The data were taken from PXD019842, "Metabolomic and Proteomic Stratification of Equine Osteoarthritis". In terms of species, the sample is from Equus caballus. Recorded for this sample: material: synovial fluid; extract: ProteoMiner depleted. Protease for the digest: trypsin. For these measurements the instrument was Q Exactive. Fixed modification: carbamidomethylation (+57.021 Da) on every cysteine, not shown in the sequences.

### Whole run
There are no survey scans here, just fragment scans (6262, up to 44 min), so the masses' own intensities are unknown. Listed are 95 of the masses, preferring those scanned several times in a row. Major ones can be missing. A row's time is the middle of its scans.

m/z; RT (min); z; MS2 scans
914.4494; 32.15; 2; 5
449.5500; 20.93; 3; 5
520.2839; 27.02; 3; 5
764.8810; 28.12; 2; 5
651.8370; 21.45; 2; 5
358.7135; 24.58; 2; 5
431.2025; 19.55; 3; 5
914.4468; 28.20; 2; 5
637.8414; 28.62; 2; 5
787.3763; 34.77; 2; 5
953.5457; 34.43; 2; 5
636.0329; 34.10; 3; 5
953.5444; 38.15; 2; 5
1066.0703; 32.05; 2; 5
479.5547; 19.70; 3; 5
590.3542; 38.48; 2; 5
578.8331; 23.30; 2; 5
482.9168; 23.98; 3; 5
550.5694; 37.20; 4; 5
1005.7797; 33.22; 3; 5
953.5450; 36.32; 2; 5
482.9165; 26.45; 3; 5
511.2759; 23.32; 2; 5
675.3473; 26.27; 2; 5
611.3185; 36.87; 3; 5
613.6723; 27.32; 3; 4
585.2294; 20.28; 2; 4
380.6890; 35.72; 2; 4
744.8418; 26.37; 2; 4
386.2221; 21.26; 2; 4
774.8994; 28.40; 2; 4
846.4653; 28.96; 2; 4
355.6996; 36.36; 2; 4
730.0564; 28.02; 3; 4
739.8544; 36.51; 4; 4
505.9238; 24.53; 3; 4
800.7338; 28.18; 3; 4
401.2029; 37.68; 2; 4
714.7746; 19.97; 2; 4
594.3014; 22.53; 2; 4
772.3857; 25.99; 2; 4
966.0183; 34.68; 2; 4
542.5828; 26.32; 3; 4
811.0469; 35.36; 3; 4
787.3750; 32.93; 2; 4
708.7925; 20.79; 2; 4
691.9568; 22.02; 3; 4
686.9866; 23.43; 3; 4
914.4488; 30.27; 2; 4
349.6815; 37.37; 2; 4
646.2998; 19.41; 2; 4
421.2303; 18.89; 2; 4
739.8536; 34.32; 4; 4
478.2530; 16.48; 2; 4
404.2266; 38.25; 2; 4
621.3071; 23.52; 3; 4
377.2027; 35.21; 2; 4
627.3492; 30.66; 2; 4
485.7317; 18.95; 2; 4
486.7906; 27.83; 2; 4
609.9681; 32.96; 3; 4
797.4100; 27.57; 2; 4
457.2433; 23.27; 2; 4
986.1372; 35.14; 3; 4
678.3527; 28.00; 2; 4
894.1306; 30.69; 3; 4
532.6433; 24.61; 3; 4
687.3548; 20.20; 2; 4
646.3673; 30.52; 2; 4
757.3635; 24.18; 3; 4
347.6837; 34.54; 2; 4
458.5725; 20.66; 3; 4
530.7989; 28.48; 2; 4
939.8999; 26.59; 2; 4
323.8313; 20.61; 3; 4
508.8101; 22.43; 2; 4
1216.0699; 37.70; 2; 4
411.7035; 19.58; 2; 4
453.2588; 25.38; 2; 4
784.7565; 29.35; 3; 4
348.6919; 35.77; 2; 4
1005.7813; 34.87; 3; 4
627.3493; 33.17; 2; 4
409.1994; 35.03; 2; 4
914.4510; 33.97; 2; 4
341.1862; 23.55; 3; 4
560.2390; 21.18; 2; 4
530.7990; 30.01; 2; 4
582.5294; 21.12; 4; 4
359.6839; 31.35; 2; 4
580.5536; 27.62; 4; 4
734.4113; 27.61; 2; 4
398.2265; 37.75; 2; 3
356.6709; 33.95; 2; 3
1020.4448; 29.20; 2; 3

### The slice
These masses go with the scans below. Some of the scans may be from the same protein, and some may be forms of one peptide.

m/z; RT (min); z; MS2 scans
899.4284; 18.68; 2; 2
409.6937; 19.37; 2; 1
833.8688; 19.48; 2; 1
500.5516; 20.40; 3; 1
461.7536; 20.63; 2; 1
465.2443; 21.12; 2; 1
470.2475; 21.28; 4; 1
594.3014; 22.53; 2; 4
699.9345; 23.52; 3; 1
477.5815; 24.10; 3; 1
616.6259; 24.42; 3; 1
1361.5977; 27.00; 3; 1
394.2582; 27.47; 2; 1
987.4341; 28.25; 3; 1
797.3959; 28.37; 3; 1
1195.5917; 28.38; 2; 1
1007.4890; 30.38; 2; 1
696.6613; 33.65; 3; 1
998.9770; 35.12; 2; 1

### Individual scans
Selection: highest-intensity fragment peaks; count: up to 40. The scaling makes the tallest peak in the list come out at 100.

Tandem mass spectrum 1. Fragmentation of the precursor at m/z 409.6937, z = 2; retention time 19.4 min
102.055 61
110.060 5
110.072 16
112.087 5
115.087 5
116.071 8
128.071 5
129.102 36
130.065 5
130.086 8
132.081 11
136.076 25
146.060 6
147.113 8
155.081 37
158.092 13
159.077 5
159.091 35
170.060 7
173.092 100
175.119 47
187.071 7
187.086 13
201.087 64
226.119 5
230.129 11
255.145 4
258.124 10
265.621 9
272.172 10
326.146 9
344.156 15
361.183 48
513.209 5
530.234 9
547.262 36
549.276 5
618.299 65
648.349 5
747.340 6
Ion assignments:
mz,ion
175.119,y1
361.183,y3
547.262,y4
618.299,y5
747.340,y6
201.087,b2
158.092,y1-17
344.156,y3-17
530.234,y4-17
265.621,y4-17^2
173.092,a2
159.077,int. GE-28
187.071,int. GE
230.129,int. AW-28
258.124,int. AW
102.055,E immonium
112.087,R-17 immonium
159.091,W immonium
Possible identities:
1) AEAWGER [99%]

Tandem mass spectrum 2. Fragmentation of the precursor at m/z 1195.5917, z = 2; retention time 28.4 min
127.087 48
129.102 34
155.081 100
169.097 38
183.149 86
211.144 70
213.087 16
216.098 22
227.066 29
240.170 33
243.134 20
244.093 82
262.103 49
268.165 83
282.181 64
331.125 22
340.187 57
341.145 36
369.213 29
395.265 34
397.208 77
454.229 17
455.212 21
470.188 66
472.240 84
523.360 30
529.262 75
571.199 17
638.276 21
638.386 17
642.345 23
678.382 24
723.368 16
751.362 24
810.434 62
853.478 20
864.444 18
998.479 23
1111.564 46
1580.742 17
Ion assignments:
mz,ion
262.103,y2
472.240,y4
529.262,y5
642.345,y6
810.434,y8
998.479,b9
1111.564,b10
1580.742,b14
244.093,y2-18
454.229,y4-18
455.212,y4-17
571.199,b5-18
268.165,int. LGP
282.181,int. PLA
331.125,int. SQD
340.187,int. PLE
341.145,int. PDQ
395.265,int. PLAL
397.208,int. ALPD
470.188,int. PDQE
638.276,int. PDQEPA
Possible identities:
1) EESQDKPLALPDQEPALGPLEN [90%]

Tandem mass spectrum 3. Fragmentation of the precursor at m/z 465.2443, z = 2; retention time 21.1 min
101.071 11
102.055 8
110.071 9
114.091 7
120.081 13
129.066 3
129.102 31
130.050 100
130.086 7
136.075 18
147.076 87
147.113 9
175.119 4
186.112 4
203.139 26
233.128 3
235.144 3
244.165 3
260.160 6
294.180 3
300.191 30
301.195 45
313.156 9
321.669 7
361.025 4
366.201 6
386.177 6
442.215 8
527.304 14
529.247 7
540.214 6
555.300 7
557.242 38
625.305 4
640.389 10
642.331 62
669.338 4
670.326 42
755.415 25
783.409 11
Ion assignments:
mz,ion
147.076,y1
260.160,y2
386.177,b3
557.242,b5
670.326,b6
783.409,b7
129.066,y1-18
130.050,y1-17
540.214,b5-17
529.247,a5
642.331,a6
755.415,a7
442.215,int. NRGN
101.071,Q immonium
Possible identities:
1) DNRGNLLQ [95%]

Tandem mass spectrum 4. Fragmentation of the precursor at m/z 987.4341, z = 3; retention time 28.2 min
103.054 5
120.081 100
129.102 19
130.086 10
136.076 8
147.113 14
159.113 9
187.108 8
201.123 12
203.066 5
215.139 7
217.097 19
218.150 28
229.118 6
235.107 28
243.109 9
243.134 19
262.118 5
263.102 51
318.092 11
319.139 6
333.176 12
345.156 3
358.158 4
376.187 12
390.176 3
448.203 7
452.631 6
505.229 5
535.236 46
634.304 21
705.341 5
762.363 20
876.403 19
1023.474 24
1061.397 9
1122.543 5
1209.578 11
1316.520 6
Ion assignments:
mz,ion
147.113,y1
218.150,y2
333.176,y3
448.203,y4
535.236,y5
634.304,y6
705.341,y7
762.363,y8
876.403,y9
1023.474,y10
1122.543,y11
1209.578,y12
263.102,b2
376.187,b3
505.229,b4
129.102,y1-18
130.086,y1-17
201.123,y2-17
235.107,a2
159.113,int. SV-28
187.108,int. SV
203.066,int. SD
215.139,int. LE-28
229.118,int. DL
243.109,int. NGA
243.134,int. LE
262.118,int. FN
318.092,int. SDD
319.139,int. FNG
358.158,int. DLE
390.176,int. FNGA
120.081,F immonium
136.076,Y immonium
Possible identities:
1) FDLESDTYCRYDSVSVFNGAVSDDAK [99%]

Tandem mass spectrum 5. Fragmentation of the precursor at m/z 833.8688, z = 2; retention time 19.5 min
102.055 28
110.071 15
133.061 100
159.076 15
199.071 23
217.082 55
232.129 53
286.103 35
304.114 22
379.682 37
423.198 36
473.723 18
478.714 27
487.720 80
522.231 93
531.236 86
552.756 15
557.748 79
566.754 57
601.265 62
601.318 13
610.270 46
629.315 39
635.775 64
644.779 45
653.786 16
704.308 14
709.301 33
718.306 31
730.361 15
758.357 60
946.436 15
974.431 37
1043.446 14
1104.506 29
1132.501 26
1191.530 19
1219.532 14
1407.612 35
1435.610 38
Ion assignments:
mz,ion
133.061,y1
232.129,y2
629.315,b5
758.357,b6
423.198,b7^2
974.431,b8
487.720,b8^2
531.236,b9^2
1132.501,b10
566.754,b10^2
1219.532,b11
610.270,b11^2
653.786,b12^2
1435.610,b13
718.306,b13^2
478.714,b8-18^2
1043.446,b9-18
522.231,b9-18^2
557.748,b10-18^2
601.265,b11-18^2
644.779,b12-18^2
709.301,b13-18^2
601.318,a5
730.361,a6
946.436,a8
1104.506,a10
1191.530,a11
1407.612,a13
159.076,int. SA
199.071,int. ES-18
217.082,int. ES
286.103,int. SES-18
304.114,int. SES
102.055,E immonium
110.071,H immonium
Possible identities:
1) FRTSHESESASSEVN [99%]

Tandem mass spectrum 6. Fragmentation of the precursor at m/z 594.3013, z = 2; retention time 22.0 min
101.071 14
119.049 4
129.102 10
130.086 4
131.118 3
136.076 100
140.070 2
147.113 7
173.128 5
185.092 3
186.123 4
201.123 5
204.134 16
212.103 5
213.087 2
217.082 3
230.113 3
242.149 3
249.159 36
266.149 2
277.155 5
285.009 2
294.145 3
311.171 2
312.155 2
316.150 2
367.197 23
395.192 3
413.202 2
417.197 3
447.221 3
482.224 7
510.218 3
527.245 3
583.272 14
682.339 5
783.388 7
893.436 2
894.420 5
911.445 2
Ion assignments:
mz,ion
147.113,y1
204.134,y2
367.197,y3
482.224,y4
583.272,y5
682.339,y6
783.388,y7
911.445,y8
277.155,b2
129.102,y1-18
130.086,y1-17
186.123,y2-18
893.436,y8-18
894.420,y8-17
447.221,y8-18^2
249.159,a2
173.128,int. TV-28
201.123,int. TV
212.103,int. QT-18
217.082,int. TD
230.113,int. QT
242.149,int. LQ
316.150,int. VTD
417.197,int. TVTD
101.071,Q immonium
136.076,Y immonium
Possible identities:
1) YLQTVTDYGK [99%]

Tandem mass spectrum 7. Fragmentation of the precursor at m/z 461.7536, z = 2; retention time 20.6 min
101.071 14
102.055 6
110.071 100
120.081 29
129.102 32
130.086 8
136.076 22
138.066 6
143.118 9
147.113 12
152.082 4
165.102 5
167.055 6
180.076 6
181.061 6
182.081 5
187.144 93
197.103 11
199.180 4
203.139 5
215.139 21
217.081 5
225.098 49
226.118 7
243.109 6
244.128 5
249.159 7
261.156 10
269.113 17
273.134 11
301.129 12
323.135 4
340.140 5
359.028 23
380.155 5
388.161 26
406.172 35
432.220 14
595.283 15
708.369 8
Ion assignments:
mz,ion
147.113,y1
261.156,y2
432.220,y4
595.283,y5
708.369,y6
215.139,b2
129.102,y1-18
130.086,y1-17
244.128,y2-17
187.144,a2
136.076,Y immonium
Possible identities:
1) TLIYGNNK [99%]

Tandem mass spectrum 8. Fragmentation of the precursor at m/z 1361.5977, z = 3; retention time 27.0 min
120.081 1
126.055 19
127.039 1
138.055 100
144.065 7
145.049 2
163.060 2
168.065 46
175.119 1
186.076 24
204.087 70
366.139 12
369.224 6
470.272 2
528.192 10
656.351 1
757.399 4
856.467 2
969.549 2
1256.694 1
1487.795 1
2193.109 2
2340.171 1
Ion assignments: -
Possible identities: not identified

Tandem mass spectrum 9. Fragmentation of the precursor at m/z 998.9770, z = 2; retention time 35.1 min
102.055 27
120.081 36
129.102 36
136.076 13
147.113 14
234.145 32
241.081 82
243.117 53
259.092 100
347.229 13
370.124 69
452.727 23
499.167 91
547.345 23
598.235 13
Ion assignments:
mz,ion
147.113,y1
234.145,y2
347.229,y3
547.345,y5
241.081,b2
370.124,b3
499.167,b4
598.235,b5
129.102,y1-18
259.092,int. EE
102.055,E immonium
120.081,F immonium
136.076,Y immonium
Possible identities:
1) [-17.0265]-QEEEVLEQGDFYSLLSK [99%]

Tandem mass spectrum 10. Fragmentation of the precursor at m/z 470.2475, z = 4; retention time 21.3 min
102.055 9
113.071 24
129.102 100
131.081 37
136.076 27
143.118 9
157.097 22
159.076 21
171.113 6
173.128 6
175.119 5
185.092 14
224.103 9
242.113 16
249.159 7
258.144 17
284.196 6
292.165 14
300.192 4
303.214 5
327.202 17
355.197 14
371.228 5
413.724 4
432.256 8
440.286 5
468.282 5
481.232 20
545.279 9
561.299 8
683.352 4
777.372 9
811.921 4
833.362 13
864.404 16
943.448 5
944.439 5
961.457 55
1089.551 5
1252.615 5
Ion assignments:
mz,ion
303.214,y2
432.256,y3
561.299,y4
777.372,y6
864.404,y7
961.457,y8
481.232,y8^2
1089.551,y9
545.279,y9^2
1252.615,y10
683.352,y11^2
811.921,y14^2
159.076,b2
129.102,y1-18
943.448,y8-18
944.439,y8-17
131.081,a2
143.118,int. GI-28
157.097,int. PS-28
171.113,int. GI
185.092,int. PS
224.103,int. PSG-18
242.113,int. PSG
258.144,int. SGI
284.196,int. GIL
292.165,int. YK
355.197,int. PSGI
371.228,int. SGIL
468.282,int. PSGIL
102.055,E immonium
136.076,Y immonium
Possible identities:
1) GTPSGILYKPSSEEERK [99%]

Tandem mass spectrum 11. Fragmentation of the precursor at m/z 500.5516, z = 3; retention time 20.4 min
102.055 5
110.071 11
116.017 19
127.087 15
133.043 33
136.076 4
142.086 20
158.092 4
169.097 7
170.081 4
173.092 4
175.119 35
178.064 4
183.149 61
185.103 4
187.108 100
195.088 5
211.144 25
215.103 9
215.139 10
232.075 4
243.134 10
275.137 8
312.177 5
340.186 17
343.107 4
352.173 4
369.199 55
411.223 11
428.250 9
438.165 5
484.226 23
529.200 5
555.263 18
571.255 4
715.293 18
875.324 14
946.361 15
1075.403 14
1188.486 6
Ion assignments:
mz,ion
175.119,y1
312.177,y2
369.199,y3
185.103,y3^2
484.226,y4
555.263,y5
715.293,y6
875.324,y7
438.165,y7^2
946.361,y8
1075.403,y9
215.103,b2
158.092,y1-17
352.173,y3-17
529.200,y9-18^2
187.108,a2
183.149,int. PL-28
195.088,int. GH
211.144,int. PL
215.139,int. LE-28
232.075,int. AC
243.134,int. LE
340.186,int. PLE
411.223,int. PLEA
571.255,int. PLEAC
102.055,E immonium
110.071,H immonium
133.043,C(cam) immonium
Possible identities:
1) DVPLEACCADGHR [99%]

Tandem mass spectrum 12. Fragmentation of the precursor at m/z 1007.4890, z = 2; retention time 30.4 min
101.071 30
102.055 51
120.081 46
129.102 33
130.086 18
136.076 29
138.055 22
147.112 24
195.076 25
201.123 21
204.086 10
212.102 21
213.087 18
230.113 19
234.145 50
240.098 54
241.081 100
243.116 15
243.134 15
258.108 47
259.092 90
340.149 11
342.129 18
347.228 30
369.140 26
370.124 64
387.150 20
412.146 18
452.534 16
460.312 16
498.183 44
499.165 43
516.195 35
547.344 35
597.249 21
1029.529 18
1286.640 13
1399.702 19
Compared with scan 9, the neutral mass is about 17.02 Da heavier. Recurring here: that scan's y1, y2, y3 and y5. Moved by the same mass: that scan's b2 to 258.108, b3 to 387.150, b4 to 516.195.
Ion assignments:
mz,ion
147.112,y1
234.145,y2
347.228,y3
460.312,y4
547.344,y5
1029.529,y9
1399.702,y12
258.108,b2
387.150,b3
516.195,b4
129.102,y1-18
130.086,y1-17
240.098,b2-18
241.081,b2-17
369.140,b3-18
370.124,b3-17
498.183,b4-18
499.165,b4-17
597.249,b5-18
101.071,a1
230.113,a2
201.123,int. SL
243.134,int. LE
259.092,int. EE
102.055,E immonium
120.081,F immonium
136.076,Y immonium
Possible identities:
1) QEEEVLEQGDFYSLLSK [99%]

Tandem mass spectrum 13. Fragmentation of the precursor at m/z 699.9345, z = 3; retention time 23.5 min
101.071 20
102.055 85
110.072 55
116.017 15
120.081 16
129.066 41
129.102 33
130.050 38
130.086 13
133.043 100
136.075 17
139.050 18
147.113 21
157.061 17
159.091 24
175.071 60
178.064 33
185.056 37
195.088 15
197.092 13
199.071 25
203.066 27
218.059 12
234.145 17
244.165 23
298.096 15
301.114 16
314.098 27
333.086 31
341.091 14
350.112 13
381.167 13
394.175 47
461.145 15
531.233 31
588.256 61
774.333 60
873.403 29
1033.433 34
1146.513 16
Ion assignments:
mz,ion
147.113,y1
234.145,y2
394.175,y3
531.233,y4
588.256,y5
774.333,y6
873.403,y7
1033.433,y8
1146.513,y9
203.066,b2
129.102,y1-18
130.086,y1-17
185.056,b2-18
314.098,b3-18
175.071,a2
195.088,int. GH
218.059,int. CG
298.096,int. HC
301.114,int. GDQ
333.086,int. CGD
381.167,int. WGH
461.145,int. CGDQ
101.071,Q immonium
102.055,E immonium
110.072,H immonium
133.043,C(cam) immonium
159.091,W immonium
Possible identities:
1) DSECCGDQLCVWGHCSK [99%]

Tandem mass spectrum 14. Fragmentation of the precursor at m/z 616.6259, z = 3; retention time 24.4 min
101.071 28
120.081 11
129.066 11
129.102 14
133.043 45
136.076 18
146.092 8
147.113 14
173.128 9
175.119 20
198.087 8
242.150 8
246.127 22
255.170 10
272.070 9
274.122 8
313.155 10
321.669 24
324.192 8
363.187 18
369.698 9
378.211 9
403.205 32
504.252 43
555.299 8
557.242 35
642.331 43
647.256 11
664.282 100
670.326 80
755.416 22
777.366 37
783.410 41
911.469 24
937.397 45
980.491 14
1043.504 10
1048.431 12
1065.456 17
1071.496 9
Relative to scan 3, this peptide measures about 918.38 Da heavier. The peaks in common include scan 3's b5, b6 and b7. Moved by the same mass: that scan's y1 to 1065.456 (y9 here).
Ion assignments:
mz,ion
175.119,y1
403.205,y4
504.252,y5
664.282,y6
777.366,y7
937.397,y8
1065.456,y9
557.242,b5
670.326,b6
783.410,b7
911.469,b8
1071.496,b9
647.256,y6-17
1048.431,y9-17
642.331,a6
755.416,a7
1043.504,a9
242.150,int. LQ
246.127,int. CI-28
274.122,int. CI
101.071,Q immonium
133.043,C(cam) immonium
Possible identities:
1) DNRGNLLQCICTGNGR [99%]

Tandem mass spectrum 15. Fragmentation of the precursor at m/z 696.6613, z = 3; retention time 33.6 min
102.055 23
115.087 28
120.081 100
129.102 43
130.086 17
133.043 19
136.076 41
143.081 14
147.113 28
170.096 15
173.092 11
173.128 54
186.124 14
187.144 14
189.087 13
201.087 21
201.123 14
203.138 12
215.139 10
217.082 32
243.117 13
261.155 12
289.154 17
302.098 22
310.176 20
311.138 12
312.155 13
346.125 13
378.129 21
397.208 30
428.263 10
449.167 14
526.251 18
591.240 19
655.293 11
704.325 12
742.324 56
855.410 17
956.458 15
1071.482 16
Ion assignments:
mz,ion
147.113,y1
310.176,y2
397.208,y3
526.251,y4
655.293,y5
742.324,y6
855.410,y7
956.458,y8
1071.482,y9
143.081,b2
591.240,b6
704.325,b7
129.102,y1-18
130.086,y1-17
115.087,a2
173.092,int. AE-28
173.128,int. LS-28
187.144,int. TL-28
189.087,int. DT-28
201.087,int. AE
201.123,int. LS
215.139,int. TL
217.082,int. DT
302.098,int. DDA
346.125,int. SEE
378.129,int. FDD
449.167,int. AFDD
102.055,E immonium
120.081,F immonium
136.076,Y immonium
Possible identities:
1) AAFDDAIAELDTLSEESYK [99%]

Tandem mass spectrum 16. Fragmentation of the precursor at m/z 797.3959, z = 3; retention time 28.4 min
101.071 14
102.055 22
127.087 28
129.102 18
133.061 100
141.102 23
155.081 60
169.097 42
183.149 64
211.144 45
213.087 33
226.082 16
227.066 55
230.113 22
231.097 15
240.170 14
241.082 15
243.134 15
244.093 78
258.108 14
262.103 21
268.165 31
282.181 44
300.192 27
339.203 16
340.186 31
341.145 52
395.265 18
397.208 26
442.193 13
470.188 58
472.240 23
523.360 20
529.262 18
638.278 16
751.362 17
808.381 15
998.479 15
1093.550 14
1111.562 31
The same neutral mass as scan 2, in a different charge state and at about the same time. Shared peaks include that scan's b9, b10, y2, y4 and y5.
Ion assignments:
mz,ion
133.061,y1
262.103,y2
472.240,y4
529.262,y5
998.479,b9
1111.562,b10
244.093,y2-18
241.082,b2-18
1093.550,b10-18
102.055,a1
231.097,a2
268.165,int. LGP
282.181,int. PLA
339.203,int. PALG
340.186,int. PLE
341.145,int. PDQ
395.265,int. PLAL
397.208,int. ALPD
470.188,int. PDQE
638.278,int. PDQEPA
101.071,Q immonium
Possible identities:
1) EESQDKPLALPDQEPALGPLEN [90%]

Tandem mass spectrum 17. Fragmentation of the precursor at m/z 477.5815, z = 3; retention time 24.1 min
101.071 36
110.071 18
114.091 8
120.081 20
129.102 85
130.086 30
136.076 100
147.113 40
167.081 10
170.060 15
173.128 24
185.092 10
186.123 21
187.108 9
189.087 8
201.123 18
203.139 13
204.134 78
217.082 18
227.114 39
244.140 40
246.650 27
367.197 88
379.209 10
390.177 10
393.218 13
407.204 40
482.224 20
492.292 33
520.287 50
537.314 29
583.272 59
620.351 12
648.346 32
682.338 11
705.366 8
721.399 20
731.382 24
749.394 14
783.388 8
Against scan 6, this peptide measures about 243.13 Da heavier. Recurring here: that scan's y1, y2, y3, y4, y5, y6 and y7. Shifted by that mass: scan 6's b2 to 520.287 (b4 here).
Ion assignments:
mz,ion
147.113,y1
204.134,y2
367.197,y3
482.224,y4
583.272,y5
682.338,y6
783.388,y7
244.140,b2
407.204,b3
520.287,b4
648.346,b5
749.394,b6
129.102,y1-18
130.086,y1-17
186.123,y2-18
187.108,y2-17
227.114,b2-17
390.177,b3-17
731.382,b6-18
379.209,a3
492.292,a4
620.351,a5
721.399,a6
173.128,int. TV-28
189.087,int. TD-28
201.123,int. TV
217.082,int. TD
101.071,Q immonium
136.076,Y immonium
Possible identities:
1) SRYLQTVTDYGK [99%]

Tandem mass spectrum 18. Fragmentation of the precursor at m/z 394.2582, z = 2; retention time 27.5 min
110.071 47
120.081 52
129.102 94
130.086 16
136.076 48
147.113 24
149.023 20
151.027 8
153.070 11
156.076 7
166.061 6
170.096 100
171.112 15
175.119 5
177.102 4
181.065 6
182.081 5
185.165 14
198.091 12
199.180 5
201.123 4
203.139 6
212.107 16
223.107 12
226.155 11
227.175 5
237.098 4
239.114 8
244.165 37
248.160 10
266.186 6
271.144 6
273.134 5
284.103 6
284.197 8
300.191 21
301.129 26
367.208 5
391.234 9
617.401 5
Ion assignments:
mz,ion
244.165,y2
391.234,y3
617.401,y5
171.112,b2
284.197,b3
226.155,y2-18
266.186,b3-18
120.081,F immonium
Possible identities:
1) AVILFKP [40%]

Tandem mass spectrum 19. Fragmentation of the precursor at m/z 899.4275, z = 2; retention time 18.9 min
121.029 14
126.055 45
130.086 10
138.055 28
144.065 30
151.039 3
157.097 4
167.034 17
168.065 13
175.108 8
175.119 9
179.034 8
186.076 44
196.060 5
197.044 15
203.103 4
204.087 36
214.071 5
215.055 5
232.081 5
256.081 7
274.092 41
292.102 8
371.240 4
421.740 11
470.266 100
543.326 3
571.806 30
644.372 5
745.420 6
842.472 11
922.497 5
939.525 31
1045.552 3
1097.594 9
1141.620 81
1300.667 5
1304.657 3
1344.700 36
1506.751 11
Ion assignments:
mz,ion
175.119,y1
371.240,y3
543.326,y5
644.372,y6
745.420,y7
842.472,y8
421.740,y8^2
939.525,y9
470.266,y9^2
203.103,b2
922.497,y9-17
175.108,a2
138.055,ox HexNAc fragment
144.065,ox HexNAc fragment
168.065,ox HexNAc-2H2O
186.076,ox HexNAc-H2O
204.087,ox HexNAc
274.092,ox NeuAc-H2O
292.102,ox NeuAc
1141.620,Y0
1344.700,Y1
Possible identities:
1) TTPPTTATPVR with O-linked sugar of composition HexNAc1Hex1NeuAc1 (+656.228 Da); the site is not settled [90%]

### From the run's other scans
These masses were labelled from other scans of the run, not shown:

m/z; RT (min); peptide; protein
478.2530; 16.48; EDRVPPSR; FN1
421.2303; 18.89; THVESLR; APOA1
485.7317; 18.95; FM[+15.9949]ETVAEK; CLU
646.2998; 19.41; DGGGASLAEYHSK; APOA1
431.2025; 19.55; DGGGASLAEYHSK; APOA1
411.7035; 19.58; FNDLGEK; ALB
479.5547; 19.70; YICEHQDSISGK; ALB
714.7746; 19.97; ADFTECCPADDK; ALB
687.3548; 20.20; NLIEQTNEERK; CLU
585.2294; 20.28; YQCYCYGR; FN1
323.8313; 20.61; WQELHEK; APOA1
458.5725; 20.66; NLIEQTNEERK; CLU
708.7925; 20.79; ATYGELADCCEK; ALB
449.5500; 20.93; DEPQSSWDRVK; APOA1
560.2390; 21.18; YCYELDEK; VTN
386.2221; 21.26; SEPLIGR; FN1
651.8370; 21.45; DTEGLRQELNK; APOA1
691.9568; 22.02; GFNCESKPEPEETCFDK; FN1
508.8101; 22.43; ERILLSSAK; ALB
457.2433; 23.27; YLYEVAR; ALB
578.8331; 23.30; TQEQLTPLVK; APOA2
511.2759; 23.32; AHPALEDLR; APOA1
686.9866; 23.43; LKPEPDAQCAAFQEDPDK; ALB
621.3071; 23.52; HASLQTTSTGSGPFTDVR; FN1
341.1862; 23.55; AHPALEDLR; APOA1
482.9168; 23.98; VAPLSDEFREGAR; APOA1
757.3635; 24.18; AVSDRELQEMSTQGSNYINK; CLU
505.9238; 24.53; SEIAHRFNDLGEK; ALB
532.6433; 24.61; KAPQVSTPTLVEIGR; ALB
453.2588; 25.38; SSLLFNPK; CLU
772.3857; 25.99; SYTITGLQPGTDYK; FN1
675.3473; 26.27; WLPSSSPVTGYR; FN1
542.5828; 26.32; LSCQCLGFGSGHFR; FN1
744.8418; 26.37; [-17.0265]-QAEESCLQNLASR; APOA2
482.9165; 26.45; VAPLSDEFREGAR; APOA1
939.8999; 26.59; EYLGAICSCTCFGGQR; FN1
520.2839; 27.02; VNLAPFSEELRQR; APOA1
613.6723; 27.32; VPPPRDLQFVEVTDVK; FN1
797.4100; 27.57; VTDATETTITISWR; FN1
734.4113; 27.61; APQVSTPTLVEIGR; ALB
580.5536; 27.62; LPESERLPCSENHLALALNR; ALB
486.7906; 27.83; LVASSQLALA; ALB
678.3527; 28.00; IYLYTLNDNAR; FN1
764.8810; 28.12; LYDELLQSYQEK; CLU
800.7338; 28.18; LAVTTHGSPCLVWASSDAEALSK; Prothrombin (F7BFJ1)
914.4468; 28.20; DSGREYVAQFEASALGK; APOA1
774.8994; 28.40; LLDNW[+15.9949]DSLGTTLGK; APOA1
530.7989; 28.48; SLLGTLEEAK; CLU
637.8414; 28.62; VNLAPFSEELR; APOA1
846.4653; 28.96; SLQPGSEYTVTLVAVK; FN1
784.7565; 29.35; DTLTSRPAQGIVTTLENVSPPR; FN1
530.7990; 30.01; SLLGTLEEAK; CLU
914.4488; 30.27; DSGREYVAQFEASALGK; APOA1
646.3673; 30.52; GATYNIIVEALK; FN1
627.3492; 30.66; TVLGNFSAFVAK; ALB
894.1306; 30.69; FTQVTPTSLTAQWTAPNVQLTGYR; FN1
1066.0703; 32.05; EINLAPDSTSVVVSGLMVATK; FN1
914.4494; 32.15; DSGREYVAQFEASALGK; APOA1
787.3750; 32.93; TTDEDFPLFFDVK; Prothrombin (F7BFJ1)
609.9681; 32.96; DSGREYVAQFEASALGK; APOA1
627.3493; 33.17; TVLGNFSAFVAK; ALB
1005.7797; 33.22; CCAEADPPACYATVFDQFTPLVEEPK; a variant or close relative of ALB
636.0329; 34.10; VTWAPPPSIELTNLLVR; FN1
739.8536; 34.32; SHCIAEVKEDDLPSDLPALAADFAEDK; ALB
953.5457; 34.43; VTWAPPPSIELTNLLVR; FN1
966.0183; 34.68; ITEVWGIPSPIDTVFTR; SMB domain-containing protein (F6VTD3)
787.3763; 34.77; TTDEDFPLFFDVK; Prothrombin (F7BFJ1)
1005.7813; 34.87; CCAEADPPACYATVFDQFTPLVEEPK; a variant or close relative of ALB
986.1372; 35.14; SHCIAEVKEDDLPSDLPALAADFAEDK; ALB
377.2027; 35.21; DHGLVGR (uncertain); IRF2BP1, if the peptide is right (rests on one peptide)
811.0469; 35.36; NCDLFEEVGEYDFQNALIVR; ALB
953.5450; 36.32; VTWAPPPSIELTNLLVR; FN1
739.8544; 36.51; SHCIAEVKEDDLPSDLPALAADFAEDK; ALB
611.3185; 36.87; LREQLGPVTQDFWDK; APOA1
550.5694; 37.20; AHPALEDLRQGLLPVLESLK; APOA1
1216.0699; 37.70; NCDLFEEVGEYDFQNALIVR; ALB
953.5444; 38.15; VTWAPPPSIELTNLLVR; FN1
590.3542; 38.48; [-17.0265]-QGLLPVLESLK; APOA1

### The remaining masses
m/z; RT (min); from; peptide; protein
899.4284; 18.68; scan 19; TTPPTTATPVR, carrying O-linked sugar of composition HexNAc1Hex1NeuAc1 (+656.228 Da) at an undetermined site; FN1
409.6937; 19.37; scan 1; AEAWGER; APOE
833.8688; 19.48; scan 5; FRTSHESESASSEVN; SPP1
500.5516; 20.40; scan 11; DVPLEACCADGHR; FBLN1
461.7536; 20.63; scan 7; TLIYGNNK; IGL
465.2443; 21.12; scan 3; DNRGNLLQ; FN1
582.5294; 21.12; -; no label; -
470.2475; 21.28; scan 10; GTPSGILYKPSSEEERK; CD5L
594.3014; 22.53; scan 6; YLQTVTDYGK; APOA2
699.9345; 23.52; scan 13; DSECCGDQLCVWGHCSK; DKK3
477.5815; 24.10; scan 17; SRYLQTVTDYGK; APOA2
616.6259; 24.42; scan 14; DNRGNLLQCICTGNGR; FN1
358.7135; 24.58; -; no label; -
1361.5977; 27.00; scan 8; no label; -
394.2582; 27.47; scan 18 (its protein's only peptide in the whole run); AVILFKP (only a guess); PPIP5K2, if the peptide is right (rests on one peptide)
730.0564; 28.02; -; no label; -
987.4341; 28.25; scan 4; FDLESDTYCRYDSVSVFNGAVSDDAK; PCOLCE
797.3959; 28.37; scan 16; EESQDKPLALPDQEPALGPLEN; APOA4
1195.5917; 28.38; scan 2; EESQDKPLALPDQEPALGPLEN; APOA4
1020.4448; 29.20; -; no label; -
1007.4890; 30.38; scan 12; QEEEVLEQGDFYSLLSK; Precursor peptide (Q28390)
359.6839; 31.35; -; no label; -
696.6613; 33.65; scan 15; AAFDDAIAELDTLSEESYK; YWHAE
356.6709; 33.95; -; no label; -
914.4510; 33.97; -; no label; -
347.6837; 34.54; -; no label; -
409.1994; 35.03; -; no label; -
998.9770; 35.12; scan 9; [-17.0265]-QEEEVLEQGDFYSLLSK; Precursor peptide (Q28390)
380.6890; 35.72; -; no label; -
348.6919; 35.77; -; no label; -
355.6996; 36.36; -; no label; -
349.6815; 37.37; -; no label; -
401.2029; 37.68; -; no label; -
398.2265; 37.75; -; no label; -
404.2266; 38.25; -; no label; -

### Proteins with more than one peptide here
- Scans 3, 14 and 19: 3 peptides of Fibronectin (FN1, Q28377). These scans cover residues 250-265 and 2151-2161 of its 2477 residues.
- Scans 6 and 17: 2 peptides of Apolipoprotein A-II (APOA2, P83704). These scans cover residues 12-23 of its 76 residues.